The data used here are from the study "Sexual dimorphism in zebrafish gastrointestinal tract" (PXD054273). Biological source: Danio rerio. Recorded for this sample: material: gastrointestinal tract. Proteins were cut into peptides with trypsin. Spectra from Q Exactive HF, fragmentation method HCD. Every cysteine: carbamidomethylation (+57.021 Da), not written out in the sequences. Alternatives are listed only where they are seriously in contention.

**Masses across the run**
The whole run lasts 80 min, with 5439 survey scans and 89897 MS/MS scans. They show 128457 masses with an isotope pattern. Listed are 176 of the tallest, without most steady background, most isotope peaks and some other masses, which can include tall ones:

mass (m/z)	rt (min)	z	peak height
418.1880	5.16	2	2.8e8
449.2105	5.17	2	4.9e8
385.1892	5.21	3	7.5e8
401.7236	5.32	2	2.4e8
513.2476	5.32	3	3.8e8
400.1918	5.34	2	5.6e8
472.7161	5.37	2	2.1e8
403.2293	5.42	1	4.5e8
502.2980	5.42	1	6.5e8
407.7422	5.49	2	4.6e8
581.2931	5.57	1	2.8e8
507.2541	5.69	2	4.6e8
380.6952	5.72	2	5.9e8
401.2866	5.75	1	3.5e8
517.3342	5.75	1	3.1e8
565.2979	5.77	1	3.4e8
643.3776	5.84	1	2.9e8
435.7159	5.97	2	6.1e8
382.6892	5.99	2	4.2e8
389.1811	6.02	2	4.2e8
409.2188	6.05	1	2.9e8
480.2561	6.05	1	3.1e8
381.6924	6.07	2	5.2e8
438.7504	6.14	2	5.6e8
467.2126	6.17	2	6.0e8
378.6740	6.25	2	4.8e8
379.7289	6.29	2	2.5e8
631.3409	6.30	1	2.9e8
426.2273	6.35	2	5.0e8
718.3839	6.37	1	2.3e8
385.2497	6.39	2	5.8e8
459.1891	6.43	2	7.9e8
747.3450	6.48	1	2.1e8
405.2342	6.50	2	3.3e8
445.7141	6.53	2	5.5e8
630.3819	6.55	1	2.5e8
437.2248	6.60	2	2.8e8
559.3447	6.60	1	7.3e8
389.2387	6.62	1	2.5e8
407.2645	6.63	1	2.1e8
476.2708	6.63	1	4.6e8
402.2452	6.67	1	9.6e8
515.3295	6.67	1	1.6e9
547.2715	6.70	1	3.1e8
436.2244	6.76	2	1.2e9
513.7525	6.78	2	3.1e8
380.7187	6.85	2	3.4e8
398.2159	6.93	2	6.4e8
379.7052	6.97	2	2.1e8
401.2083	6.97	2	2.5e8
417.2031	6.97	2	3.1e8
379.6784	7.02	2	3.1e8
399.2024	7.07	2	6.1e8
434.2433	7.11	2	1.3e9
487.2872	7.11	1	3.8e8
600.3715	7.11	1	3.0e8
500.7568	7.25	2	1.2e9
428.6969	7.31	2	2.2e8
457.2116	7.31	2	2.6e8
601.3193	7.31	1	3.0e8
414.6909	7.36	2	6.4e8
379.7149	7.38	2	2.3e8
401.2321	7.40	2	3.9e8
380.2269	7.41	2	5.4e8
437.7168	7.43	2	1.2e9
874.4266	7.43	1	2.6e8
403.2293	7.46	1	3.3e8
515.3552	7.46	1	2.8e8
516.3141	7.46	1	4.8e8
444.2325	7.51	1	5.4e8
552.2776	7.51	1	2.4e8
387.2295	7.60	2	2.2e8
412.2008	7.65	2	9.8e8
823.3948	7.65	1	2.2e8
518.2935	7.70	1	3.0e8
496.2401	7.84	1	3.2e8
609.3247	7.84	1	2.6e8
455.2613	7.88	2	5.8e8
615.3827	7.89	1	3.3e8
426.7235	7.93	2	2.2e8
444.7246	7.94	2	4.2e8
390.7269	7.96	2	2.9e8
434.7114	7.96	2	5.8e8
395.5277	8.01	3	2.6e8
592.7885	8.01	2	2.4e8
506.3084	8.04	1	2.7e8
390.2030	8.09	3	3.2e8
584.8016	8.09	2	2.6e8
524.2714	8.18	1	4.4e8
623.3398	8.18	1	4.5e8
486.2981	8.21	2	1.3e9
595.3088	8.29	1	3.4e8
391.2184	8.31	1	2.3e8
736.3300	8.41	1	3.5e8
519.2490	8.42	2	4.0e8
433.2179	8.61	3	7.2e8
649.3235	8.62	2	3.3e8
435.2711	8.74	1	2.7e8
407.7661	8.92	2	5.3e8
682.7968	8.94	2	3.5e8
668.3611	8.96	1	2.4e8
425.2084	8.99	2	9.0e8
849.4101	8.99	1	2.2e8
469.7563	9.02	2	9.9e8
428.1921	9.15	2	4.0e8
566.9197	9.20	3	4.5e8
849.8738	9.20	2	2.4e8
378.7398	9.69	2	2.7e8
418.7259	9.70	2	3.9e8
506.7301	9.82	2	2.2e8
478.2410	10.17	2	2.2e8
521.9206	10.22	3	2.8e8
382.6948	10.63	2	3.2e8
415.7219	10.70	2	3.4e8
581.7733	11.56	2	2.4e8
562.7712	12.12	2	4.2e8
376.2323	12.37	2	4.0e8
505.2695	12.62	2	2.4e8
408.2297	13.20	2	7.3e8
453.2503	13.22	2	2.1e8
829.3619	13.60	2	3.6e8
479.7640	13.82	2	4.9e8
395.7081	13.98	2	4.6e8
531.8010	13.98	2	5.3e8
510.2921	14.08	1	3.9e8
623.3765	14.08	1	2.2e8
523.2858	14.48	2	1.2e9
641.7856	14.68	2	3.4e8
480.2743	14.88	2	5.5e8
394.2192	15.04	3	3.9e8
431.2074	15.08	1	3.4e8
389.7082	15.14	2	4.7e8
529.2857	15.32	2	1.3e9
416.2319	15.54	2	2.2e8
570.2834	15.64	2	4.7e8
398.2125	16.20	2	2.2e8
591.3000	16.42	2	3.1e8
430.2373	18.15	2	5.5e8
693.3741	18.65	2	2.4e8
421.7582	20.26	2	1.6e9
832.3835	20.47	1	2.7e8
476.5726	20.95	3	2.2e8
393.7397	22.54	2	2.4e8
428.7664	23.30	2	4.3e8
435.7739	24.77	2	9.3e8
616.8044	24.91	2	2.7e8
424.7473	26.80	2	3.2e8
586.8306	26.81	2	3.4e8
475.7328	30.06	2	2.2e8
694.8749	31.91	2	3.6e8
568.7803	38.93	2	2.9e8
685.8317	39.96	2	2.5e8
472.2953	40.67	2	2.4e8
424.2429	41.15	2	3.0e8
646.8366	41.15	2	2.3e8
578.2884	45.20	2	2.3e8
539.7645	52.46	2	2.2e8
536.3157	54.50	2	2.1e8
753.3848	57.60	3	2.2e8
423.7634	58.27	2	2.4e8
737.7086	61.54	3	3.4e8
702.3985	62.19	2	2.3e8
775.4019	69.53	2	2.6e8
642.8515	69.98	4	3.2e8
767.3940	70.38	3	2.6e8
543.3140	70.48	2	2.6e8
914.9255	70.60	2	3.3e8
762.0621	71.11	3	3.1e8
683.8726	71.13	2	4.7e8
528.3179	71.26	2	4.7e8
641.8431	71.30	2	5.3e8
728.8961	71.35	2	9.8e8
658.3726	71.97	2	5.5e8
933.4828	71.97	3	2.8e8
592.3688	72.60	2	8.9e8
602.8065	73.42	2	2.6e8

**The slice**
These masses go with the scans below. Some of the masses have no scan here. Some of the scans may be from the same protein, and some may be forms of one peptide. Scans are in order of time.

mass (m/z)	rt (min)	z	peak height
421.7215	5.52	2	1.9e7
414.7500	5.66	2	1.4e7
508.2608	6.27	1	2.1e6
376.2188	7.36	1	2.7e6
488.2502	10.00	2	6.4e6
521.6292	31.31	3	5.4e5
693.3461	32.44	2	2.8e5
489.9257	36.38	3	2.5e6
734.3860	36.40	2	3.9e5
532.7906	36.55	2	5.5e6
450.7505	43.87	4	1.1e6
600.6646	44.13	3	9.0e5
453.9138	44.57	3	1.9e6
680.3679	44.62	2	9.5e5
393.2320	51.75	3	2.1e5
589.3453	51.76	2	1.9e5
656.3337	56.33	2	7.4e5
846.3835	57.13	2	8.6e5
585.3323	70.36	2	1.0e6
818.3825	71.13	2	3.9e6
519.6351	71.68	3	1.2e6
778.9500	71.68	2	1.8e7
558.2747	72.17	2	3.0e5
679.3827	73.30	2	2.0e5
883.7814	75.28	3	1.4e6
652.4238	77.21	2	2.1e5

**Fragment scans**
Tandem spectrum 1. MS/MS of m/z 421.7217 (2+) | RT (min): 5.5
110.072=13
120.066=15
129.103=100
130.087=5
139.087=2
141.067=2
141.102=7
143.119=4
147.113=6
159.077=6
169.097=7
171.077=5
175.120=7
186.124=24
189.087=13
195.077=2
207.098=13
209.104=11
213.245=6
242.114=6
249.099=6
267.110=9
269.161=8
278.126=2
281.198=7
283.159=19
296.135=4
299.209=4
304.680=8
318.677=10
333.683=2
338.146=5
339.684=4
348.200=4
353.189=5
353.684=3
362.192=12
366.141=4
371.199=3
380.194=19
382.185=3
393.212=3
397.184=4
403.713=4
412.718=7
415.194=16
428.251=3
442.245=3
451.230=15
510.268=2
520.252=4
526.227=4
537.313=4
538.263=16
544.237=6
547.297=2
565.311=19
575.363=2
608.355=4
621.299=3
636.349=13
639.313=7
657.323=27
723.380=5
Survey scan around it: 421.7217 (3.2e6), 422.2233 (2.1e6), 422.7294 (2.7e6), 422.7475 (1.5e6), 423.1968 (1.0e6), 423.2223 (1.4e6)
Potential peptides:
  GKLEHAST | 99%
Fragment ions: 110.072 (imm. H); 120.066 (y1); 141.067 (int(AS-H2O)); 159.077 (int(AS)); 169.097 (b2-NH3); 186.124 (b2); 189.087 (y2-H2O); 207.098 (y2); 209.104 (int(HA)); 249.099 (int(EH-H2O)); 267.110 (int(EH)); 278.126 (int(HAS-H2O)); 281.198 (b3-H2O); 283.159 (b5++); 296.135 (int(HAS)); 299.209 (b3); 318.677 (b6++); 338.146 (int(EHA)); 353.189 (b7-H2O++); 353.684 (b7-NH3++); 362.192 (b7++); 380.194 (int(LEH)); 393.212 (y7++); 397.184 (y4-H2O); 412.718 (precursor-H2O++); 415.194 (y4); 428.251 (b4); 451.230 (int(LEHA)); 526.227 (y5-H2O); 537.313 (a5); 544.237 (y5); 547.297 (b5-H2O); 565.311 (b5); 608.355 (a6); 636.349 (b6); 639.313 (y6-H2O); 657.323 (y6); 723.380 (b7)

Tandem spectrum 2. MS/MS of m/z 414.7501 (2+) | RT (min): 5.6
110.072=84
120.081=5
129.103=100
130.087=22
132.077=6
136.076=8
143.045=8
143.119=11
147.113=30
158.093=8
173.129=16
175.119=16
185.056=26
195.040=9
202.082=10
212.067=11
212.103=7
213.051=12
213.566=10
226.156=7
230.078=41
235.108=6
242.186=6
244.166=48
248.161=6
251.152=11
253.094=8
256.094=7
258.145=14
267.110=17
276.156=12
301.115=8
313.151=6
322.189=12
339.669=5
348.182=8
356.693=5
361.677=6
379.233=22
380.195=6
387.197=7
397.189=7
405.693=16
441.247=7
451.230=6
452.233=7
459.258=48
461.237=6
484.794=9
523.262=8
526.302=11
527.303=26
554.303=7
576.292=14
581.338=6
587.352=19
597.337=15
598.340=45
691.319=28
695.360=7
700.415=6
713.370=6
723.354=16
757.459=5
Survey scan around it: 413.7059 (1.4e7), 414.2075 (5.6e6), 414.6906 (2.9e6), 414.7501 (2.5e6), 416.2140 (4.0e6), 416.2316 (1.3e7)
Potential peptides:
  AGLKPNTK | 98%
Fragment ions: 129.103 (y1-H2O); 130.087 (y1-NH3); 147.113 (y1); 248.161 (y2); 379.233 (y7++); 441.247 (y4-H2O); 459.258 (y4); 581.338 (b6); 587.352 (y5); 757.459 (y7)

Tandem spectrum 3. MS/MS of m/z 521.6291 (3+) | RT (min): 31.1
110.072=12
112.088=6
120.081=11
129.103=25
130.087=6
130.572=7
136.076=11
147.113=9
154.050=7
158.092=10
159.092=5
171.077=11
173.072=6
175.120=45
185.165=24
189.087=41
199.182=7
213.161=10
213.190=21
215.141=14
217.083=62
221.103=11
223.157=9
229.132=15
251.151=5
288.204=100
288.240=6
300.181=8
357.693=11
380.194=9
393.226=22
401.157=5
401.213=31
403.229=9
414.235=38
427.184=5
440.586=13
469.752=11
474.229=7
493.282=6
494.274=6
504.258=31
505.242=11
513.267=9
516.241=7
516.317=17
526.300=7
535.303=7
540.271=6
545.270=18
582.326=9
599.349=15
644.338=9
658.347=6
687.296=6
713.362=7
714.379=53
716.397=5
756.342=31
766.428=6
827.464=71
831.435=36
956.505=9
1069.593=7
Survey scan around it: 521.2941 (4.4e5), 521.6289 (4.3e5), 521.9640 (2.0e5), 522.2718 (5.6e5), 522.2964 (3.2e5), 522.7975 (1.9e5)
Potential peptides:
  IEHILQAIKDPER via the M+1 peak | 99%
Fragment ions: 110.072 (imm. H); 112.088 (imm. R-NH3); 158.092 (y1-NH3); 175.120 (y1); 215.141 (a2); 380.194 (b3); 401.213 (y3); 403.229 (b7++); 440.586 (y11+++); 469.752 (y8-H2O++); 493.282 (b4); 516.241 (y4); 526.300 (y9-H2O++); 535.303 (y9++); 644.338 (y5); 716.397 (b6-H2O); 956.505 (y8); 1069.593 (y9)

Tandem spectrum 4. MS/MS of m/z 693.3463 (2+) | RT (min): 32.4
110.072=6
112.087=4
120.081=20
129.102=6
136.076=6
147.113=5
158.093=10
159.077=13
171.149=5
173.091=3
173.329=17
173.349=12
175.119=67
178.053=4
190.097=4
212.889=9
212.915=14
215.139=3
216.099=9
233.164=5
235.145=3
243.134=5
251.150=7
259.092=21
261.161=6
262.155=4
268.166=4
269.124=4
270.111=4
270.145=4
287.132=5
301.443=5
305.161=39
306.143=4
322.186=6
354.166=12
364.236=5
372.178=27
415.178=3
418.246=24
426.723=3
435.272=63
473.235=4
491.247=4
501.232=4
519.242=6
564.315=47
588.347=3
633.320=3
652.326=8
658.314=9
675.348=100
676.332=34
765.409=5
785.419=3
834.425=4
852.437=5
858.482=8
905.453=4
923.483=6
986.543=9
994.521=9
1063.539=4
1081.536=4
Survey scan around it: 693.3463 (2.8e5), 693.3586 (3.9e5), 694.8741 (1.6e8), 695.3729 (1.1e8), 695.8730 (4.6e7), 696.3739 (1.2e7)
Potential peptides:
  LHLCQISAASQGT | 90%
Fragment ions: 110.072 (imm. H); 159.077 (y2-H2O); 251.150 (b2); 287.132 (y3-H2O); 364.236 (b3); 426.723 (b7++); 652.326 (b5); 765.409 (b6); 834.425 (b7-H2O); 852.437 (b7); 905.453 (b8-H2O); 923.483 (b8); 994.521 (b9); 1063.539 (b10-H2O); 1081.536 (b10)

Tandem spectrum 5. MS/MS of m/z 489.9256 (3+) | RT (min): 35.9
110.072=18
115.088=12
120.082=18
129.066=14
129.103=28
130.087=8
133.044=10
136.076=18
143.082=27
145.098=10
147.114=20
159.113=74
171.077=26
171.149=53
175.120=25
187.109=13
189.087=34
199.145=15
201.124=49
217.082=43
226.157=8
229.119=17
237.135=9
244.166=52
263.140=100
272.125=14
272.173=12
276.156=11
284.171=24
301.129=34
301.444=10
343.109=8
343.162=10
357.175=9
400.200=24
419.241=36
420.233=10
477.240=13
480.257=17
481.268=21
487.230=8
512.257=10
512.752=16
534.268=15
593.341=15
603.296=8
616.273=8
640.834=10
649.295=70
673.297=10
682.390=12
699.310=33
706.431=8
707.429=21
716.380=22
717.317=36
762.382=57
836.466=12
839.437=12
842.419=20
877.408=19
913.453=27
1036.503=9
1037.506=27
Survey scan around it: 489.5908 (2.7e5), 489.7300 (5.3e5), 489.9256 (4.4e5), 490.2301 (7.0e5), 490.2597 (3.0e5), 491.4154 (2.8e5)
Potential peptides:
  VVDIQACADIVHK | 99%
Fragment ions: 110.072 (imm. H); 129.103 (y1-H2O); 130.087 (y1-NH3); 133.044 (imm. C(cam)); 147.114 (y1); 171.149 (a2); 199.145 (b2); 284.171 (y2); 512.257 (y9-H2O++); 512.752 (y9-NH3++); 593.341 (y5-H2O); 682.390 (y6); 842.419 (y7); 913.453 (y8)

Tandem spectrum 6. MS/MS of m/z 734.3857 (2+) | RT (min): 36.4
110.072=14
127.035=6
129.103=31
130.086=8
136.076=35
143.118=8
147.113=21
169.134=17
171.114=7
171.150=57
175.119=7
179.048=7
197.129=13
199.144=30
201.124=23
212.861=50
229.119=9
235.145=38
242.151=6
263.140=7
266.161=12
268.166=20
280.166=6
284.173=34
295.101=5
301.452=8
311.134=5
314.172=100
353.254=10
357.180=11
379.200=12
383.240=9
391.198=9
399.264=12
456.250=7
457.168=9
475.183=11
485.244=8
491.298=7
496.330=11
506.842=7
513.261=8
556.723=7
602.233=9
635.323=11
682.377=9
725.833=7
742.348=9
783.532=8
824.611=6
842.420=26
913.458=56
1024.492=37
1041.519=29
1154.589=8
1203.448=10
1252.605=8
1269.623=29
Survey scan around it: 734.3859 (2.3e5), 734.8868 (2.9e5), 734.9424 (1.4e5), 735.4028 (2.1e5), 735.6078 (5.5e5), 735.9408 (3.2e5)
The same neutral mass as scan 5, at another charge and at about the same time. Recurring here: that scan's b2, y1, y2, y6, y7 and y8.
Potential peptides:
  VVDIQACADIVHK | 99%
Fragment ions: 110.072 (imm. H); 129.103 (y1-H2O); 130.086 (y1-NH3); 147.113 (y1); 171.150 (a2); 199.144 (b2); 201.124 (int(DI-CO)); 229.119 (int(DI)); 242.151 (int(IQ)); 266.161 (y2-H2O); 284.173 (y2); 314.172 (b3); 357.180 (int(DIQ)); 383.240 (y3); 496.330 (y4); 635.323 (y11++); 682.377 (y6); 842.420 (y7); 913.458 (y8); 1024.492 (y9-NH3); 1041.519 (y9); 1154.589 (y10); 1252.605 (y11-NH3); 1269.623 (y11)

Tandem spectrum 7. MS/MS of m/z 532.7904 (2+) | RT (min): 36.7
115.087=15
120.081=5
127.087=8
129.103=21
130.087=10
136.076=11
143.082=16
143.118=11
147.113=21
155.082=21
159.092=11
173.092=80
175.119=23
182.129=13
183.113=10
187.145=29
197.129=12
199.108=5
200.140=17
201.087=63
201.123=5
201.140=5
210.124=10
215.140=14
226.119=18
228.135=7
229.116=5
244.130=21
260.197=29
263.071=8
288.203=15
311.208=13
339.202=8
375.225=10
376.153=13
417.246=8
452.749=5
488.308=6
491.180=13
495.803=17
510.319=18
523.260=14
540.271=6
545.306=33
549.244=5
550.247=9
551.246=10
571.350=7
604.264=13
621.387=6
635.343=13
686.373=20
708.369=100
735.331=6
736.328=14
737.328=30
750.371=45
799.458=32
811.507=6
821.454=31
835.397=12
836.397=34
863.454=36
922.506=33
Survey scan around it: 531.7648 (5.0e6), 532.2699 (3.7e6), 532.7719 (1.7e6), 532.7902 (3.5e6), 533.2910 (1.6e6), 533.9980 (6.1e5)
Potential peptides:
  AATLYQELR | 99%
Fragment ions: 115.087 (a2); 136.076 (imm. Y); 143.082 (b2); 175.119 (y1); 226.119 (b3-H2O); 244.130 (b3); 288.203 (y2); 339.202 (b4-H2O); 417.246 (y3); 452.749 (y7-H2O++); 545.306 (y4); 708.369 (y5); 821.454 (y6); 922.506 (y7)
Apparently also in the isolation window: AEIDM(ox)LDIK (2+, m/z 532.27): 147.113 (y1); 201.087 (b2); 260.197 (y2); 375.225 (y3); 488.308 (y4); 635.343 (y5); 750.371 (y6); 863.454 (y7)

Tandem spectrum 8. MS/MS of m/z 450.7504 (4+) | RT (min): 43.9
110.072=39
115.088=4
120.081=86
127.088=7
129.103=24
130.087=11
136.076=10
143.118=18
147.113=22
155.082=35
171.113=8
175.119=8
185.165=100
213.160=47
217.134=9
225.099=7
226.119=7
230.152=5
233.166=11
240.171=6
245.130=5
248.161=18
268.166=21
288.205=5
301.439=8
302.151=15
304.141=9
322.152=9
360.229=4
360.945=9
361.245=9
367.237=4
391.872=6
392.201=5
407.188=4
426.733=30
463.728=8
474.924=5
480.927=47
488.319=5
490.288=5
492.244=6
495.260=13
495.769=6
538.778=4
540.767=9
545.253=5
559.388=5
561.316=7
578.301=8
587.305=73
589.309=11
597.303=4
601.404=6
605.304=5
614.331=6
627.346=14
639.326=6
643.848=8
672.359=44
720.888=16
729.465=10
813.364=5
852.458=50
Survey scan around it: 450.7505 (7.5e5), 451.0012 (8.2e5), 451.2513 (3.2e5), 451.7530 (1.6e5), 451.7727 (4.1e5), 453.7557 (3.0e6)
Potential peptides:
  VIFPGLPSHPQHELTK | 99%
Fragment ions: 110.072 (imm. H); 120.081 (imm. F); 127.088 (int(PG-CO)); 129.103 (y1-H2O); 130.087 (y1-NH3); 143.118 (int(GL-CO)); 147.113 (y1); 155.082 (int(PG)); 171.113 (int(GL)); 185.165 (a2); 213.160 (b2); 217.134 (int(FP-CO)); 225.099 (int(SH)); 226.119 (int(PQ)); 230.152 (y2-H2O); 245.130 (int(FP)); 248.161 (y2); 268.166 (int(PGL)); 302.151 (int(FPG)); 304.141 (int(PSH-H2O)); 322.152 (int(PSH)); 360.229 (b3); 360.945 (y13++++); 361.245 (y3); 391.872 (y10+++); 426.733 (y7++); 480.927 (y13+++); 490.288 (y4); 495.260 (y8++); 538.778 (y9++); 578.301 (y10-H2O++); 587.305 (y10++); 589.309 (int(PGLPSH)); 605.304 (int(PQHEL)); 627.346 (y5); 643.848 (y11++); 672.359 (y12++); 720.888 (y13++); 852.458 (y7)

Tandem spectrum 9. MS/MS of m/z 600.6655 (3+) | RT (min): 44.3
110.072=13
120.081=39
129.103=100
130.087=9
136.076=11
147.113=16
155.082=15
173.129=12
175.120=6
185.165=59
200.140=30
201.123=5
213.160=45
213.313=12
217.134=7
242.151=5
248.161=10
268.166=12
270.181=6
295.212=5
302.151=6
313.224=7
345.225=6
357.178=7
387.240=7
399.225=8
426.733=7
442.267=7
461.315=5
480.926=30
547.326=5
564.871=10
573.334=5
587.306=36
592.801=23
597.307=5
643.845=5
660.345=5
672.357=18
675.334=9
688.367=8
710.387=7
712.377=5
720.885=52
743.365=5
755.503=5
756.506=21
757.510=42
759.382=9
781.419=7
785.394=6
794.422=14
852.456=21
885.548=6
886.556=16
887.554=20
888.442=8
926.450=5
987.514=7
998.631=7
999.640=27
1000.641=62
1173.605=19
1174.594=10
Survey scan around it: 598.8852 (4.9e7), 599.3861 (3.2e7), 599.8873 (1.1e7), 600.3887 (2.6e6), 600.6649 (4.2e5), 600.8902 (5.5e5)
Same neutral mass as scan 8, in a different charge state and at about the same time. Shared peaks include that scan's y2, y7, y7++, y10++, y11++, y12++, y13++ and y13+++.
Potential peptides:
  VIFPGLPSHPQHELTK | 99%
Fragment ions: 110.072 (imm. H); 120.081 (imm. F); 129.103 (y1-H2O); 130.087 (y1-NH3); 147.113 (y1); 185.165 (a2); 213.160 (b2); 248.161 (y2); 268.166 (int(PGL)); 302.151 (int(FPG)); 426.733 (y7++); 480.926 (y13+++); 587.306 (y10++); 643.845 (y11++); 672.357 (y12++); 712.377 (y13-NH3++); 720.885 (y13++); 794.422 (y14++); 852.456 (y7); 1173.605 (y10)

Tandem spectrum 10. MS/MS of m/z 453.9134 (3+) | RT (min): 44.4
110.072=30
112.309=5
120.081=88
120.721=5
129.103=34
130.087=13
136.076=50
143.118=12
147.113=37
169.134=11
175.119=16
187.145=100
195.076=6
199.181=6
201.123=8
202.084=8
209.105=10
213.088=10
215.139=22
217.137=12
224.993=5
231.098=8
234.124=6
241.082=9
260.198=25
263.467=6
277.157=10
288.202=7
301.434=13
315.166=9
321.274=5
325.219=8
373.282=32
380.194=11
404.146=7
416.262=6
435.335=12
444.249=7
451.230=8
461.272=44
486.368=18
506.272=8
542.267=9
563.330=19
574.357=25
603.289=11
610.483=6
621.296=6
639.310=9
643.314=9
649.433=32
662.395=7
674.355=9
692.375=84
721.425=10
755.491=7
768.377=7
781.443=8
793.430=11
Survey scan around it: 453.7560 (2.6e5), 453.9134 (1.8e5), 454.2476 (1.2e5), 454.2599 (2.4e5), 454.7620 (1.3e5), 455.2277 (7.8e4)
Potential peptides:
  LEHASTFLSNLK | 99%
Fragment ions: 110.072 (imm. H); 120.081 (imm. F); 129.103 (y1-H2O); 130.087 (y1-NH3); 147.113 (y1); 215.139 (a2); 260.198 (y2); 315.166 (int(LSN)); 380.194 (b3); 444.249 (y4-NH3); 451.230 (b4); 461.272 (y4); 574.357 (y5); 621.296 (b6-H2O); 639.310 (b6); 721.425 (y6)

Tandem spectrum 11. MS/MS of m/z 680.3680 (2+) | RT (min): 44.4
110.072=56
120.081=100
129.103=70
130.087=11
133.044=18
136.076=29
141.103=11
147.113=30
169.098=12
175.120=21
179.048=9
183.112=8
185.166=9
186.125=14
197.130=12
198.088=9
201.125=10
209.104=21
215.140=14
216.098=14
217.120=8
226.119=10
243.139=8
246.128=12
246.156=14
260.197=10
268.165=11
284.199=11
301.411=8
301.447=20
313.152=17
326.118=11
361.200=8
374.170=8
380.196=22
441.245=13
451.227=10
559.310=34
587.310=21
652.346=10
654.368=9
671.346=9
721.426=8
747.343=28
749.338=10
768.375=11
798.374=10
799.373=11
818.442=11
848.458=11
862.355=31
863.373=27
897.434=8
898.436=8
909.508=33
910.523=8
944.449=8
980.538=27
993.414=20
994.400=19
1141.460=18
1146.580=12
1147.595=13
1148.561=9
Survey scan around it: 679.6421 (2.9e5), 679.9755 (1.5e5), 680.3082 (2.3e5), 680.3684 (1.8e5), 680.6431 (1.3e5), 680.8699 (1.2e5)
Same neutral mass as scan 10, in a different charge state and at about the same time. Recurring here: that scan's b3, b4, y1, y2 and y6.
Potential peptides:
  LEHASTFLSNLK | 99%
Fragment ions: 110.072 (imm. H); 120.081 (imm. F); 129.103 (y1-H2O); 130.087 (y1-NH3); 147.113 (y1); 215.140 (a2); 260.197 (y2); 380.196 (b3); 451.227 (b4); 559.310 (y10++); 721.426 (y6); 768.375 (b7-H2O); 909.508 (y8); 980.538 (y9)

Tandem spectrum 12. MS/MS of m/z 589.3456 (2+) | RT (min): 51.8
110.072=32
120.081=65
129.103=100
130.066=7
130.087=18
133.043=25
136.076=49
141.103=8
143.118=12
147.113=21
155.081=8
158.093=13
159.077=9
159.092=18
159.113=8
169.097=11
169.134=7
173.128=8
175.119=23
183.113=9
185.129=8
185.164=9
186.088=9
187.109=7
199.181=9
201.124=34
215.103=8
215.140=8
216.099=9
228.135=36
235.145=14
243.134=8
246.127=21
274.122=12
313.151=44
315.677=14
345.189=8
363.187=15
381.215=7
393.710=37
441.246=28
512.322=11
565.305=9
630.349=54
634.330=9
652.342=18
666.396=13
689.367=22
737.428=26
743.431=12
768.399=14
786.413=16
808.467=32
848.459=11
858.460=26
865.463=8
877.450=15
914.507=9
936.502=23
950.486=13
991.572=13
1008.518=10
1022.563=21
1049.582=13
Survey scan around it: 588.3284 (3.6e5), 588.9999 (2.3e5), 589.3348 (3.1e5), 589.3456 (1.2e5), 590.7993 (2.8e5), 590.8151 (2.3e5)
Potential peptides:
  KLALELEFSK | 90%
Fragment ions: 120.081 (imm. F); 129.103 (y1-H2O); 130.087 (y1-NH3); 147.113 (y1); 381.215 (y3); 865.463 (y7); 936.502 (y8); 1049.582 (y9)
Apparently also in the isolation window: KGVNLPGAAVDLPAVSEK (3+, m/z 589.00): 363.187 (y3); 512.322 (b5); 630.349 (y6); 666.396 (b7); 737.428 (b8); 743.431 (y7); 808.467 (b9); 858.460 (y8); 1022.563 (b11)

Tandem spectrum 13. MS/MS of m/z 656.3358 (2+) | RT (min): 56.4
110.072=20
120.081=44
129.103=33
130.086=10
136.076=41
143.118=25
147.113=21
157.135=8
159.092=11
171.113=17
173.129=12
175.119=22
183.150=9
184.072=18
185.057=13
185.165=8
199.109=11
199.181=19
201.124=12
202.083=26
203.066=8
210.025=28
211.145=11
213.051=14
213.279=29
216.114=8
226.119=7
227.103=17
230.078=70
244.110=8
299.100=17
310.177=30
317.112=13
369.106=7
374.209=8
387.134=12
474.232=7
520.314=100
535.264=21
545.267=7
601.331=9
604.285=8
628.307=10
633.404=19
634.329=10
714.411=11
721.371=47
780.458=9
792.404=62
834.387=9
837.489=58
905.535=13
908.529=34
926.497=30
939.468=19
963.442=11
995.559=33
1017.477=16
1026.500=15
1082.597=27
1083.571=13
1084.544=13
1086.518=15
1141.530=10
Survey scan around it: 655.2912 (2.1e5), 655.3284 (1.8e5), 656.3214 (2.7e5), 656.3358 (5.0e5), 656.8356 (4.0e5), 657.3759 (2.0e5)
Potential peptides:
  NDSSAGFLPIYK | 99%
Fragment ions: 120.081 (imm. F); 129.103 (y1-H2O); 130.086 (y1-NH3); 136.076 (imm. Y); 147.113 (y1); 183.150 (int(LP-CO)); 185.057 (int(DS-H2O)); 202.083 (a2); 203.066 (int(DS)); 211.145 (int(LP)); 213.051 (b2-NH3); 230.078 (b2); 299.100 (b3-H2O); 310.177 (y2); 317.112 (b3); 374.209 (int(PIY)); 520.314 (y4); 633.404 (y5); 780.458 (y6); 837.489 (y7); 908.529 (y8); 995.559 (y9); 1082.597 (y10)

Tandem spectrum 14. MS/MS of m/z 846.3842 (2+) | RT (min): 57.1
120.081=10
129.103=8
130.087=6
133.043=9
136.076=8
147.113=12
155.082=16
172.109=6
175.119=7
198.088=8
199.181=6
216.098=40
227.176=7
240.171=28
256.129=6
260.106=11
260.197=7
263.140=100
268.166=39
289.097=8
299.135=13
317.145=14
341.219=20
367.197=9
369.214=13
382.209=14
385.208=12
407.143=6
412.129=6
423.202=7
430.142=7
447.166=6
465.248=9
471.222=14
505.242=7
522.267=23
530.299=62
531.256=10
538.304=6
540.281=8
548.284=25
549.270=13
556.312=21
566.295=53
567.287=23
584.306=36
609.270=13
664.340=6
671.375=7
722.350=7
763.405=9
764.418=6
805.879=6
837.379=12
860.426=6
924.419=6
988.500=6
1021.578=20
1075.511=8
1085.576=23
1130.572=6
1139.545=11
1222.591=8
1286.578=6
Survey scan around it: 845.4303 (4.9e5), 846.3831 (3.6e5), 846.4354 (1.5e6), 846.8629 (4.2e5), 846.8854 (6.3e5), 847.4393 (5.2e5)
Potential peptides:
  QCTGCPGM(ox)ITFYIK | 90%
Fragment ions: 120.081 (imm. F); 129.103 (y1-H2O); 130.087 (y1-NH3); 133.043 (imm. C(cam)); 136.076 (imm. Y); 147.113 (y1); 260.197 (y2); 289.097 (b2); 430.142 (b4-NH3); 447.166 (b4); 671.375 (y5); 837.379 (precursor-H2O++); 1021.578 (y9-CH4SO); 1085.576 (y9)

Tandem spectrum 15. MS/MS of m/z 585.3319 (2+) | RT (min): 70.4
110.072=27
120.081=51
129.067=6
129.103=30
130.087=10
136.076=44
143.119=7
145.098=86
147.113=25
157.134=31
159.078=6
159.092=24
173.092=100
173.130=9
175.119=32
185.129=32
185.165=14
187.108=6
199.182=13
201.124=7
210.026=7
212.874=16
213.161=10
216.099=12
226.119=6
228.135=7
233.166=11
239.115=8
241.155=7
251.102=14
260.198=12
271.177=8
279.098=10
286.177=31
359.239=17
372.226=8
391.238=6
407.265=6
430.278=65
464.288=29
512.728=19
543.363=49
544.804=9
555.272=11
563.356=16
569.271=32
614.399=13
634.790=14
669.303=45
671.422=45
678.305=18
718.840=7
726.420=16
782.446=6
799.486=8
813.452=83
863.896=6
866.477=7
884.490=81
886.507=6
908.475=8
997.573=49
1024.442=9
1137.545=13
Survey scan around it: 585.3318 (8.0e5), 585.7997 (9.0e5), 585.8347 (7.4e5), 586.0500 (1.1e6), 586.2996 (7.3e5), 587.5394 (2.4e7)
Potential peptides:
  TALASYVGFLK | 99%
Fragment ions: 120.081 (imm. F); 129.103 (y1-H2O); 130.087 (y1-NH3); 136.076 (imm. Y); 145.098 (a2); 147.113 (y1); 157.134 (int(AL-CO)); 159.078 (int(AS)); 173.092 (b2); 185.129 (int(AL)); 251.102 (int(SY)); 260.198 (y2); 286.177 (b3); 407.265 (y3); 464.288 (y4); 563.356 (y5); 726.420 (y6); 813.452 (y7); 866.477 (y8-H2O); 884.490 (y8); 997.573 (y9)
Apparently also in the isolation window: YDLAAHHSELMSVSQGAIAALR (4+, m/z 585.80): 175.119 (y1); 279.098 (b2); 359.239 (y3); 430.278 (y4); 543.363 (y5); 614.399 (y6); 671.422 (y7); 799.486 (y8); 886.507 (y9)

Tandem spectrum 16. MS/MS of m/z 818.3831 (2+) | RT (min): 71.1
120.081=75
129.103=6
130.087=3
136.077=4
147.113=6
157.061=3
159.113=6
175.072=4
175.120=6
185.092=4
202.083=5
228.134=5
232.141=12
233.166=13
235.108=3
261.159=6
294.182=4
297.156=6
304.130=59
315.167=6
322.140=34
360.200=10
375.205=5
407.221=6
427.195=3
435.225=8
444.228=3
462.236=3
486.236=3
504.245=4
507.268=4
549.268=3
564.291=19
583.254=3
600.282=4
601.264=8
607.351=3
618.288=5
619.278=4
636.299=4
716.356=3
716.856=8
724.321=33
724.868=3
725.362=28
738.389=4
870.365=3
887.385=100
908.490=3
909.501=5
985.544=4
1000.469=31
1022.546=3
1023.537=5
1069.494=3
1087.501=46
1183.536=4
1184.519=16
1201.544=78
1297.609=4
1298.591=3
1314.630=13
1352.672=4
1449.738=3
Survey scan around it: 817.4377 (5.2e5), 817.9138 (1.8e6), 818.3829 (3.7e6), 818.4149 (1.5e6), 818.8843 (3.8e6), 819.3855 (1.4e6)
Potential peptides:
  SSFINSIYCGFQGR | 99%
Fragment ions: 120.081 (imm. F); 136.077 (imm. Y); 157.061 (b2-H2O); 175.072 (b2); 175.120 (y1); 202.083 (int(NS)); 228.134 (int(IN)); 232.141 (y2); 233.166 (int(FI-CO)); 235.108 (int(SF)); 261.159 (int(FI)); 297.156 (int(INS-H2O)); 304.130 (b3-H2O); 315.167 (int(INS)); 322.140 (b3); 360.200 (y3); 375.205 (int(FIN)); 435.225 (b4); 462.236 (int(SFIN)); 507.268 (y4); 549.268 (b5); 564.291 (y5); 618.288 (b6-H2O); 619.278 (b6-NH3); 636.299 (b6); 724.321 (y6); 870.365 (y7-NH3); 887.385 (y7); 1000.469 (y8); 1069.494 (y9-H2O); 1087.501 (y9); 1183.536 (y10-H2O); 1184.519 (y10-NH3); 1201.544 (y10); 1297.609 (y11-NH3); 1314.630 (y11)

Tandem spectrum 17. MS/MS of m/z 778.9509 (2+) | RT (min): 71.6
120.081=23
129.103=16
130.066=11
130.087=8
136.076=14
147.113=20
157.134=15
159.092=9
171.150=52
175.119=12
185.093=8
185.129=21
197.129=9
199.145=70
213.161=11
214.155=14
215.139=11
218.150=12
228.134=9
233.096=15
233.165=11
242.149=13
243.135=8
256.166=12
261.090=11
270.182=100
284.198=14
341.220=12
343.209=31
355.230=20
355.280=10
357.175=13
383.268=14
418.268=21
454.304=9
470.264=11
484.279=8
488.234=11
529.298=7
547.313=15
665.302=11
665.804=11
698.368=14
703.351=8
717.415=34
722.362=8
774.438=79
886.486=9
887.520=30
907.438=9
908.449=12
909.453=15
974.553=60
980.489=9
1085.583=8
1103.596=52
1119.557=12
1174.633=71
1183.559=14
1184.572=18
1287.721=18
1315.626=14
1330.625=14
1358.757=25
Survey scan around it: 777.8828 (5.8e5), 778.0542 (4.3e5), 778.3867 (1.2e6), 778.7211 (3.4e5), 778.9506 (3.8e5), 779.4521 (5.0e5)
Potential peptides:
  VVALAESLGGIESLAK | 99%
Fragment ions: 129.103 (y1-H2O); 130.087 (y1-NH3); 147.113 (y1); 157.134 (int(AL-CO)); 171.150 (a2); 185.129 (int(AL)); 199.145 (b2); 215.139 (int(IE-CO)); 218.150 (y2); 228.134 (int(LGG)); 243.135 (int(IE)); 256.166 (int(ALA)); 270.182 (b3); 284.198 (int(VAL)); 341.220 (int(LGGI)); 357.175 (int(GGIE)); 383.268 (b4); 418.268 (y4); 454.304 (b5); 529.298 (y5-H2O); 547.313 (y5); 717.415 (y7); 774.438 (y8); 887.520 (y9); 974.553 (y10); 1085.583 (y11-H2O); 1103.596 (y11); 1174.633 (y12); 1287.721 (y13); 1358.757 (y14)

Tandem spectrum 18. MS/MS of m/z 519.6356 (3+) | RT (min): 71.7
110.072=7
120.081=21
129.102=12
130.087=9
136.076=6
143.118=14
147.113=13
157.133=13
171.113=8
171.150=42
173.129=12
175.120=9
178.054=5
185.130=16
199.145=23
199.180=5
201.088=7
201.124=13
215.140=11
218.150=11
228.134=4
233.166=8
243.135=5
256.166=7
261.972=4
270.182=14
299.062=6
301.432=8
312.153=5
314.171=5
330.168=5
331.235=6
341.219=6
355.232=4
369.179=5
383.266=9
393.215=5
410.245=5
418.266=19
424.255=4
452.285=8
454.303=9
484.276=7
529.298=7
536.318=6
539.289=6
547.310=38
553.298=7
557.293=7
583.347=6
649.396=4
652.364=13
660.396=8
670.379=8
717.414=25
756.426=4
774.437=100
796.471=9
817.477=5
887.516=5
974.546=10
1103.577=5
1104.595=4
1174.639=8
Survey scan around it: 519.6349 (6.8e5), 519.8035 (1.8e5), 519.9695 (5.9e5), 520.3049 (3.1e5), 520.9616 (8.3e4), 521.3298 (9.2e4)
The same neutral mass as scan 17, in a different charge state and at about the same time. The peaks in common include scan 17's y2, y4, y5, y7, y8, y9, y10 and y12.
Potential peptides:
  VVALAESLGGIESLAK | 99%
Fragment ions: 129.102 (y1-H2O); 130.087 (y1-NH3); 143.118 (int(VA-CO)); 147.113 (y1); 157.133 (int(AL-CO)); 171.113 (int(VA)); 171.150 (a2); 185.130 (int(AL)); 199.145 (b2); 201.088 (int(AE)); 201.124 (y2-NH3); 215.140 (int(IE-CO)); 218.150 (y2); 228.134 (int(LGG)); 243.135 (int(IE)); 256.166 (int(ALA)); 270.182 (b3); 312.153 (int(ESL-H2O)); 314.171 (int(LAE)); 330.168 (int(ESL)); 331.235 (y3); 341.219 (int(LGGI)); 355.232 (int(VALA)); 383.266 (b4); 418.266 (y4); 454.303 (b5); 529.298 (y5-H2O); 547.310 (y5); 583.347 (b6); 652.364 (b7-H2O); 660.396 (y6); 670.379 (b7); 717.414 (y7); 756.426 (y8-H2O); 774.437 (y8); 887.516 (y9); 974.546 (y10); 1174.639 (y12)

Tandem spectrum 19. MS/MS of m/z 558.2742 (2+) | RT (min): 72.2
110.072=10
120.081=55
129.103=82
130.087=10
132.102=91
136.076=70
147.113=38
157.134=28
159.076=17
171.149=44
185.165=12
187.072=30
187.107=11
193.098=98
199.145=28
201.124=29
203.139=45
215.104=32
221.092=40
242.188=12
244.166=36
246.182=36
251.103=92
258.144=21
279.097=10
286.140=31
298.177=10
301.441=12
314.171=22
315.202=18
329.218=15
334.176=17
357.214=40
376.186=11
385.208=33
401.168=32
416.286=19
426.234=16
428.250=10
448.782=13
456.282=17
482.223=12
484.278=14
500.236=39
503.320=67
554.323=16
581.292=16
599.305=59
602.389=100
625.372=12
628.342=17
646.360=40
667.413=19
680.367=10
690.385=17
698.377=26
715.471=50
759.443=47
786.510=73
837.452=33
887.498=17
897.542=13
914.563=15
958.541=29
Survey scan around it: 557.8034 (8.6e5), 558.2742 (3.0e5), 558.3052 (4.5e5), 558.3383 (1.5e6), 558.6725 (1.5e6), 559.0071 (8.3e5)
Potential peptides:
  DYFDLFAPK | 99%
Fragment ions: 120.081 (imm. F); 129.103 (y1-H2O); 130.087 (y1-NH3); 136.076 (imm. Y); 147.113 (y1); 244.166 (y2); 251.103 (a2); 279.097 (b2); 298.177 (y3-NH3); 315.202 (y3); 690.385 (y6); 837.452 (y7)
Apparently also in the isolation window: GYIKPSIQAIVSGIVK (3+, m/z 558.34): 221.092 (b2); 246.182 (y2); 334.176 (b3); 416.286 (y4); 503.320 (y5); 602.389 (y6); 646.360 (b6); 715.471 (y7); 759.443 (b7); 786.510 (y8); 887.498 (b8); 914.563 (y9); 958.541 (b9)

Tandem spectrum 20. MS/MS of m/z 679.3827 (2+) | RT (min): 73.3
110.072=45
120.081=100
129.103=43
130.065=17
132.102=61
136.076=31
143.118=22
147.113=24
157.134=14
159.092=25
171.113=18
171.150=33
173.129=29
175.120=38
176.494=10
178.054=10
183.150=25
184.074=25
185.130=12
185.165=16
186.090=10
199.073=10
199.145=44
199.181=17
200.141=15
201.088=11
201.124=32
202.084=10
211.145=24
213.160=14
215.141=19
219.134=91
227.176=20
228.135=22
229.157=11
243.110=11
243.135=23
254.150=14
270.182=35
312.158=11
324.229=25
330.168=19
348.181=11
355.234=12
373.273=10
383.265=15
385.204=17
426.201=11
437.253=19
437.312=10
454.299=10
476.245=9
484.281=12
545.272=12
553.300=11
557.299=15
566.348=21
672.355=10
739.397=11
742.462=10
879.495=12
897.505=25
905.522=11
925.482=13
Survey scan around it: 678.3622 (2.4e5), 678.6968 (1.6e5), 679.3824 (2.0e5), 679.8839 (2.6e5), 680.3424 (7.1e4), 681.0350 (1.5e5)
Relative to scan 18, this peptide measures about 199.13 Da lighter. Shared peaks include that scan's b2, b3, b4 and b5. Moved by the same mass: scan 18's y3 to 132.102 (y1 here), y4 to 219.134 (y2 here), y5 to 348.181 (y3 here).
Potential peptides:
  VVALAESLGGIESL | 99%
Fragment ions: 132.102 (y1); 171.150 (a2); 199.145 (b2); 201.124 (y2-H2O); 219.134 (y2); 228.135 (int(LGG)); 270.182 (b3); 330.168 (y3-H2O); 348.181 (y3); 355.234 (int(VALA)); 383.265 (b4); 454.299 (b5); 557.299 (y6-H2O); 879.495 (b10-H2O); 897.505 (b10)

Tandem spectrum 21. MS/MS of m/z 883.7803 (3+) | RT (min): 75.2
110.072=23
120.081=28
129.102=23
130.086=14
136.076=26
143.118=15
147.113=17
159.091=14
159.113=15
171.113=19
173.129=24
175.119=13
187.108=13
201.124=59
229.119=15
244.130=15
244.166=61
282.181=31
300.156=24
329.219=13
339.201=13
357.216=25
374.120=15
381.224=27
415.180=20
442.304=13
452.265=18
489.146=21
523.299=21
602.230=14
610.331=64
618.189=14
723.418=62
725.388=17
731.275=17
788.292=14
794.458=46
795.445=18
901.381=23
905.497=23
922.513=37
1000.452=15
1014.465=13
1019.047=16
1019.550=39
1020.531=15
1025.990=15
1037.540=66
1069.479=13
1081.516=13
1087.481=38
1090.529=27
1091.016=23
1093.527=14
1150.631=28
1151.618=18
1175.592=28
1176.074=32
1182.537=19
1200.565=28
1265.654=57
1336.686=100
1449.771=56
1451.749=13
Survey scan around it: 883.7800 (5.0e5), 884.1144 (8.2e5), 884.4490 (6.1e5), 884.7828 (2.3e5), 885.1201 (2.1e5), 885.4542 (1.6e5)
Potential peptides:
  LSVGLEDEEDIIADLDQALSAAHPK | 99%
Fragment ions: 110.072 (imm. H); 129.102 (y1-H2O); 130.086 (y1-NH3); 143.118 (int(GL-CO)); 147.113 (y1); 159.113 (int(SV-CO)); 171.113 (int(GL)); 173.129 (a2); 187.108 (int(SV)); 201.124 (b2); 229.119 (int(DI)); 244.130 (int(SVG)); 244.166 (y2); 282.181 (b3-H2O); 300.156 (int(GLE)); 329.219 (a4); 339.201 (b4-H2O); 357.216 (b4); 374.120 (int(EDE)); 381.224 (y3); 415.180 (int(GLED)); 452.265 (y4); 489.146 (int(DEED)); 523.299 (y5); 610.331 (y6); 723.418 (y7); 725.388 (y14++); 794.458 (y8); 922.513 (y9); 1025.990 (y19++); 1037.540 (y10); 1069.479 (b10-H2O); 1081.516 (y20-H2O++); 1087.481 (b10); 1090.529 (y20++); 1150.631 (y11); 1200.565 (b11); 1265.654 (y12); 1336.686 (y13); 1449.771 (y14)

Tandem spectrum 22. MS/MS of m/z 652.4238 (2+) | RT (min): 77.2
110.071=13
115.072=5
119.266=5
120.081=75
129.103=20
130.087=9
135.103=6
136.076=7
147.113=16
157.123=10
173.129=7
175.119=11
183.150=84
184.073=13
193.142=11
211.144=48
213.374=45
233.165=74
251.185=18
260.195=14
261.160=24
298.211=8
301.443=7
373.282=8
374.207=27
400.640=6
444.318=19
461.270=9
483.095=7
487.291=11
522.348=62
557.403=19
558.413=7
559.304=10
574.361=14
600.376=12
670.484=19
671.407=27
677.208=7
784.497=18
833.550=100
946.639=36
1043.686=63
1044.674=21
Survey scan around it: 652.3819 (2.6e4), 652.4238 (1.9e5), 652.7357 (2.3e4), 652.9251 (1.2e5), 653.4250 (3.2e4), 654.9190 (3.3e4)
Potential peptides:
  LFPLYILALLK | 99%
Fragment ions: 120.081 (imm. F); 129.103 (y1-H2O); 130.087 (y1-NH3); 136.076 (imm. Y); 147.113 (y1); 183.150 (int(PL-CO)); 211.144 (int(PL)); 233.165 (a2); 260.195 (y2); 261.160 (b2); 298.211 (int(ILA)); 373.282 (y3); 374.207 (int(PLY)); 444.318 (y4); 487.291 (int(PLYI)); 522.348 (y9++); 557.403 (y5); 600.376 (int(PLYIL)); 670.484 (y6); 833.550 (y7); 946.639 (y8); 1043.686 (y9)

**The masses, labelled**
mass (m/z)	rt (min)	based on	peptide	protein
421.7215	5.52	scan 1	GKLEHAST	cth
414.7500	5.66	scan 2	AGLKPNTK	cth
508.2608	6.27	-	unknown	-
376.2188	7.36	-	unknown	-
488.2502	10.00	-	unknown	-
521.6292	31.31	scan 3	IEHILQAIKDPER via the M+1 peak	mogs
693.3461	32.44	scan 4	LHLCQISAASQGT	ndufa2
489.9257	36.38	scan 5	VVDIQACADIVHK	cth
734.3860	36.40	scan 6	VVDIQACADIVHK	cth
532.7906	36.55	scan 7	AATLYQELR	mogs
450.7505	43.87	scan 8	VIFPGLPSHPQHELTK	cth
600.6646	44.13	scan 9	VIFPGLPSHPQHELTK	cth
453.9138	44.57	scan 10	LEHASTFLSNLK	cth
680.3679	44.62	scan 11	LEHASTFLSNLK	cth
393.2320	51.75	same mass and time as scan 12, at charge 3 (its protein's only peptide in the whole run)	KLALELEFSK	arhgap45b (rests on one peptide)
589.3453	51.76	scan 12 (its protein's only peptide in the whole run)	KLALELEFSK	arhgap45b (rests on one peptide)
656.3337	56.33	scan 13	NDSSAGFLPIYK	cth
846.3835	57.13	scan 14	QCTGCPGM(ox)ITFYIK	cth
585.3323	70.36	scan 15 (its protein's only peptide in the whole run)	TALASYVGFLK	ahsa1b (rests on one peptide)
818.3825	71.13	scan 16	SSFINSIYCGFQGR	ifi44a8
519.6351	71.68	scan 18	VVALAESLGGIESLAK	a variant or close relative of cth
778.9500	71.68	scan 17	VVALAESLGGIESLAK	a variant or close relative of cth
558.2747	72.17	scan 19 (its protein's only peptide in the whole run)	DYFDLFAPK	pxnb (rests on one peptide)
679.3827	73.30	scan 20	VVALAESLGGIESL	a variant or close relative of cth
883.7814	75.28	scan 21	LSVGLEDEEDIIADLDQALSAAHPK	a variant or close relative of cth
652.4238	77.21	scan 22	LFPLYILALLK	sec24a

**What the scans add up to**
- Scans 1, 2, 5, 6, 8, 9, 10, 11, 13, 14, 17, 18, 20 and 21: 10 peptides of Cystathionine gamma-lyase (cth, F1QPF7) or of its close relatives.
- Scans 3 and 7: 2 peptides of Mannosyl-oligosaccharide glucosidase isoform X1 (mogs, A0AC58JCS0). These scans cover residues 713-725 and 784-792 of its 841 residues.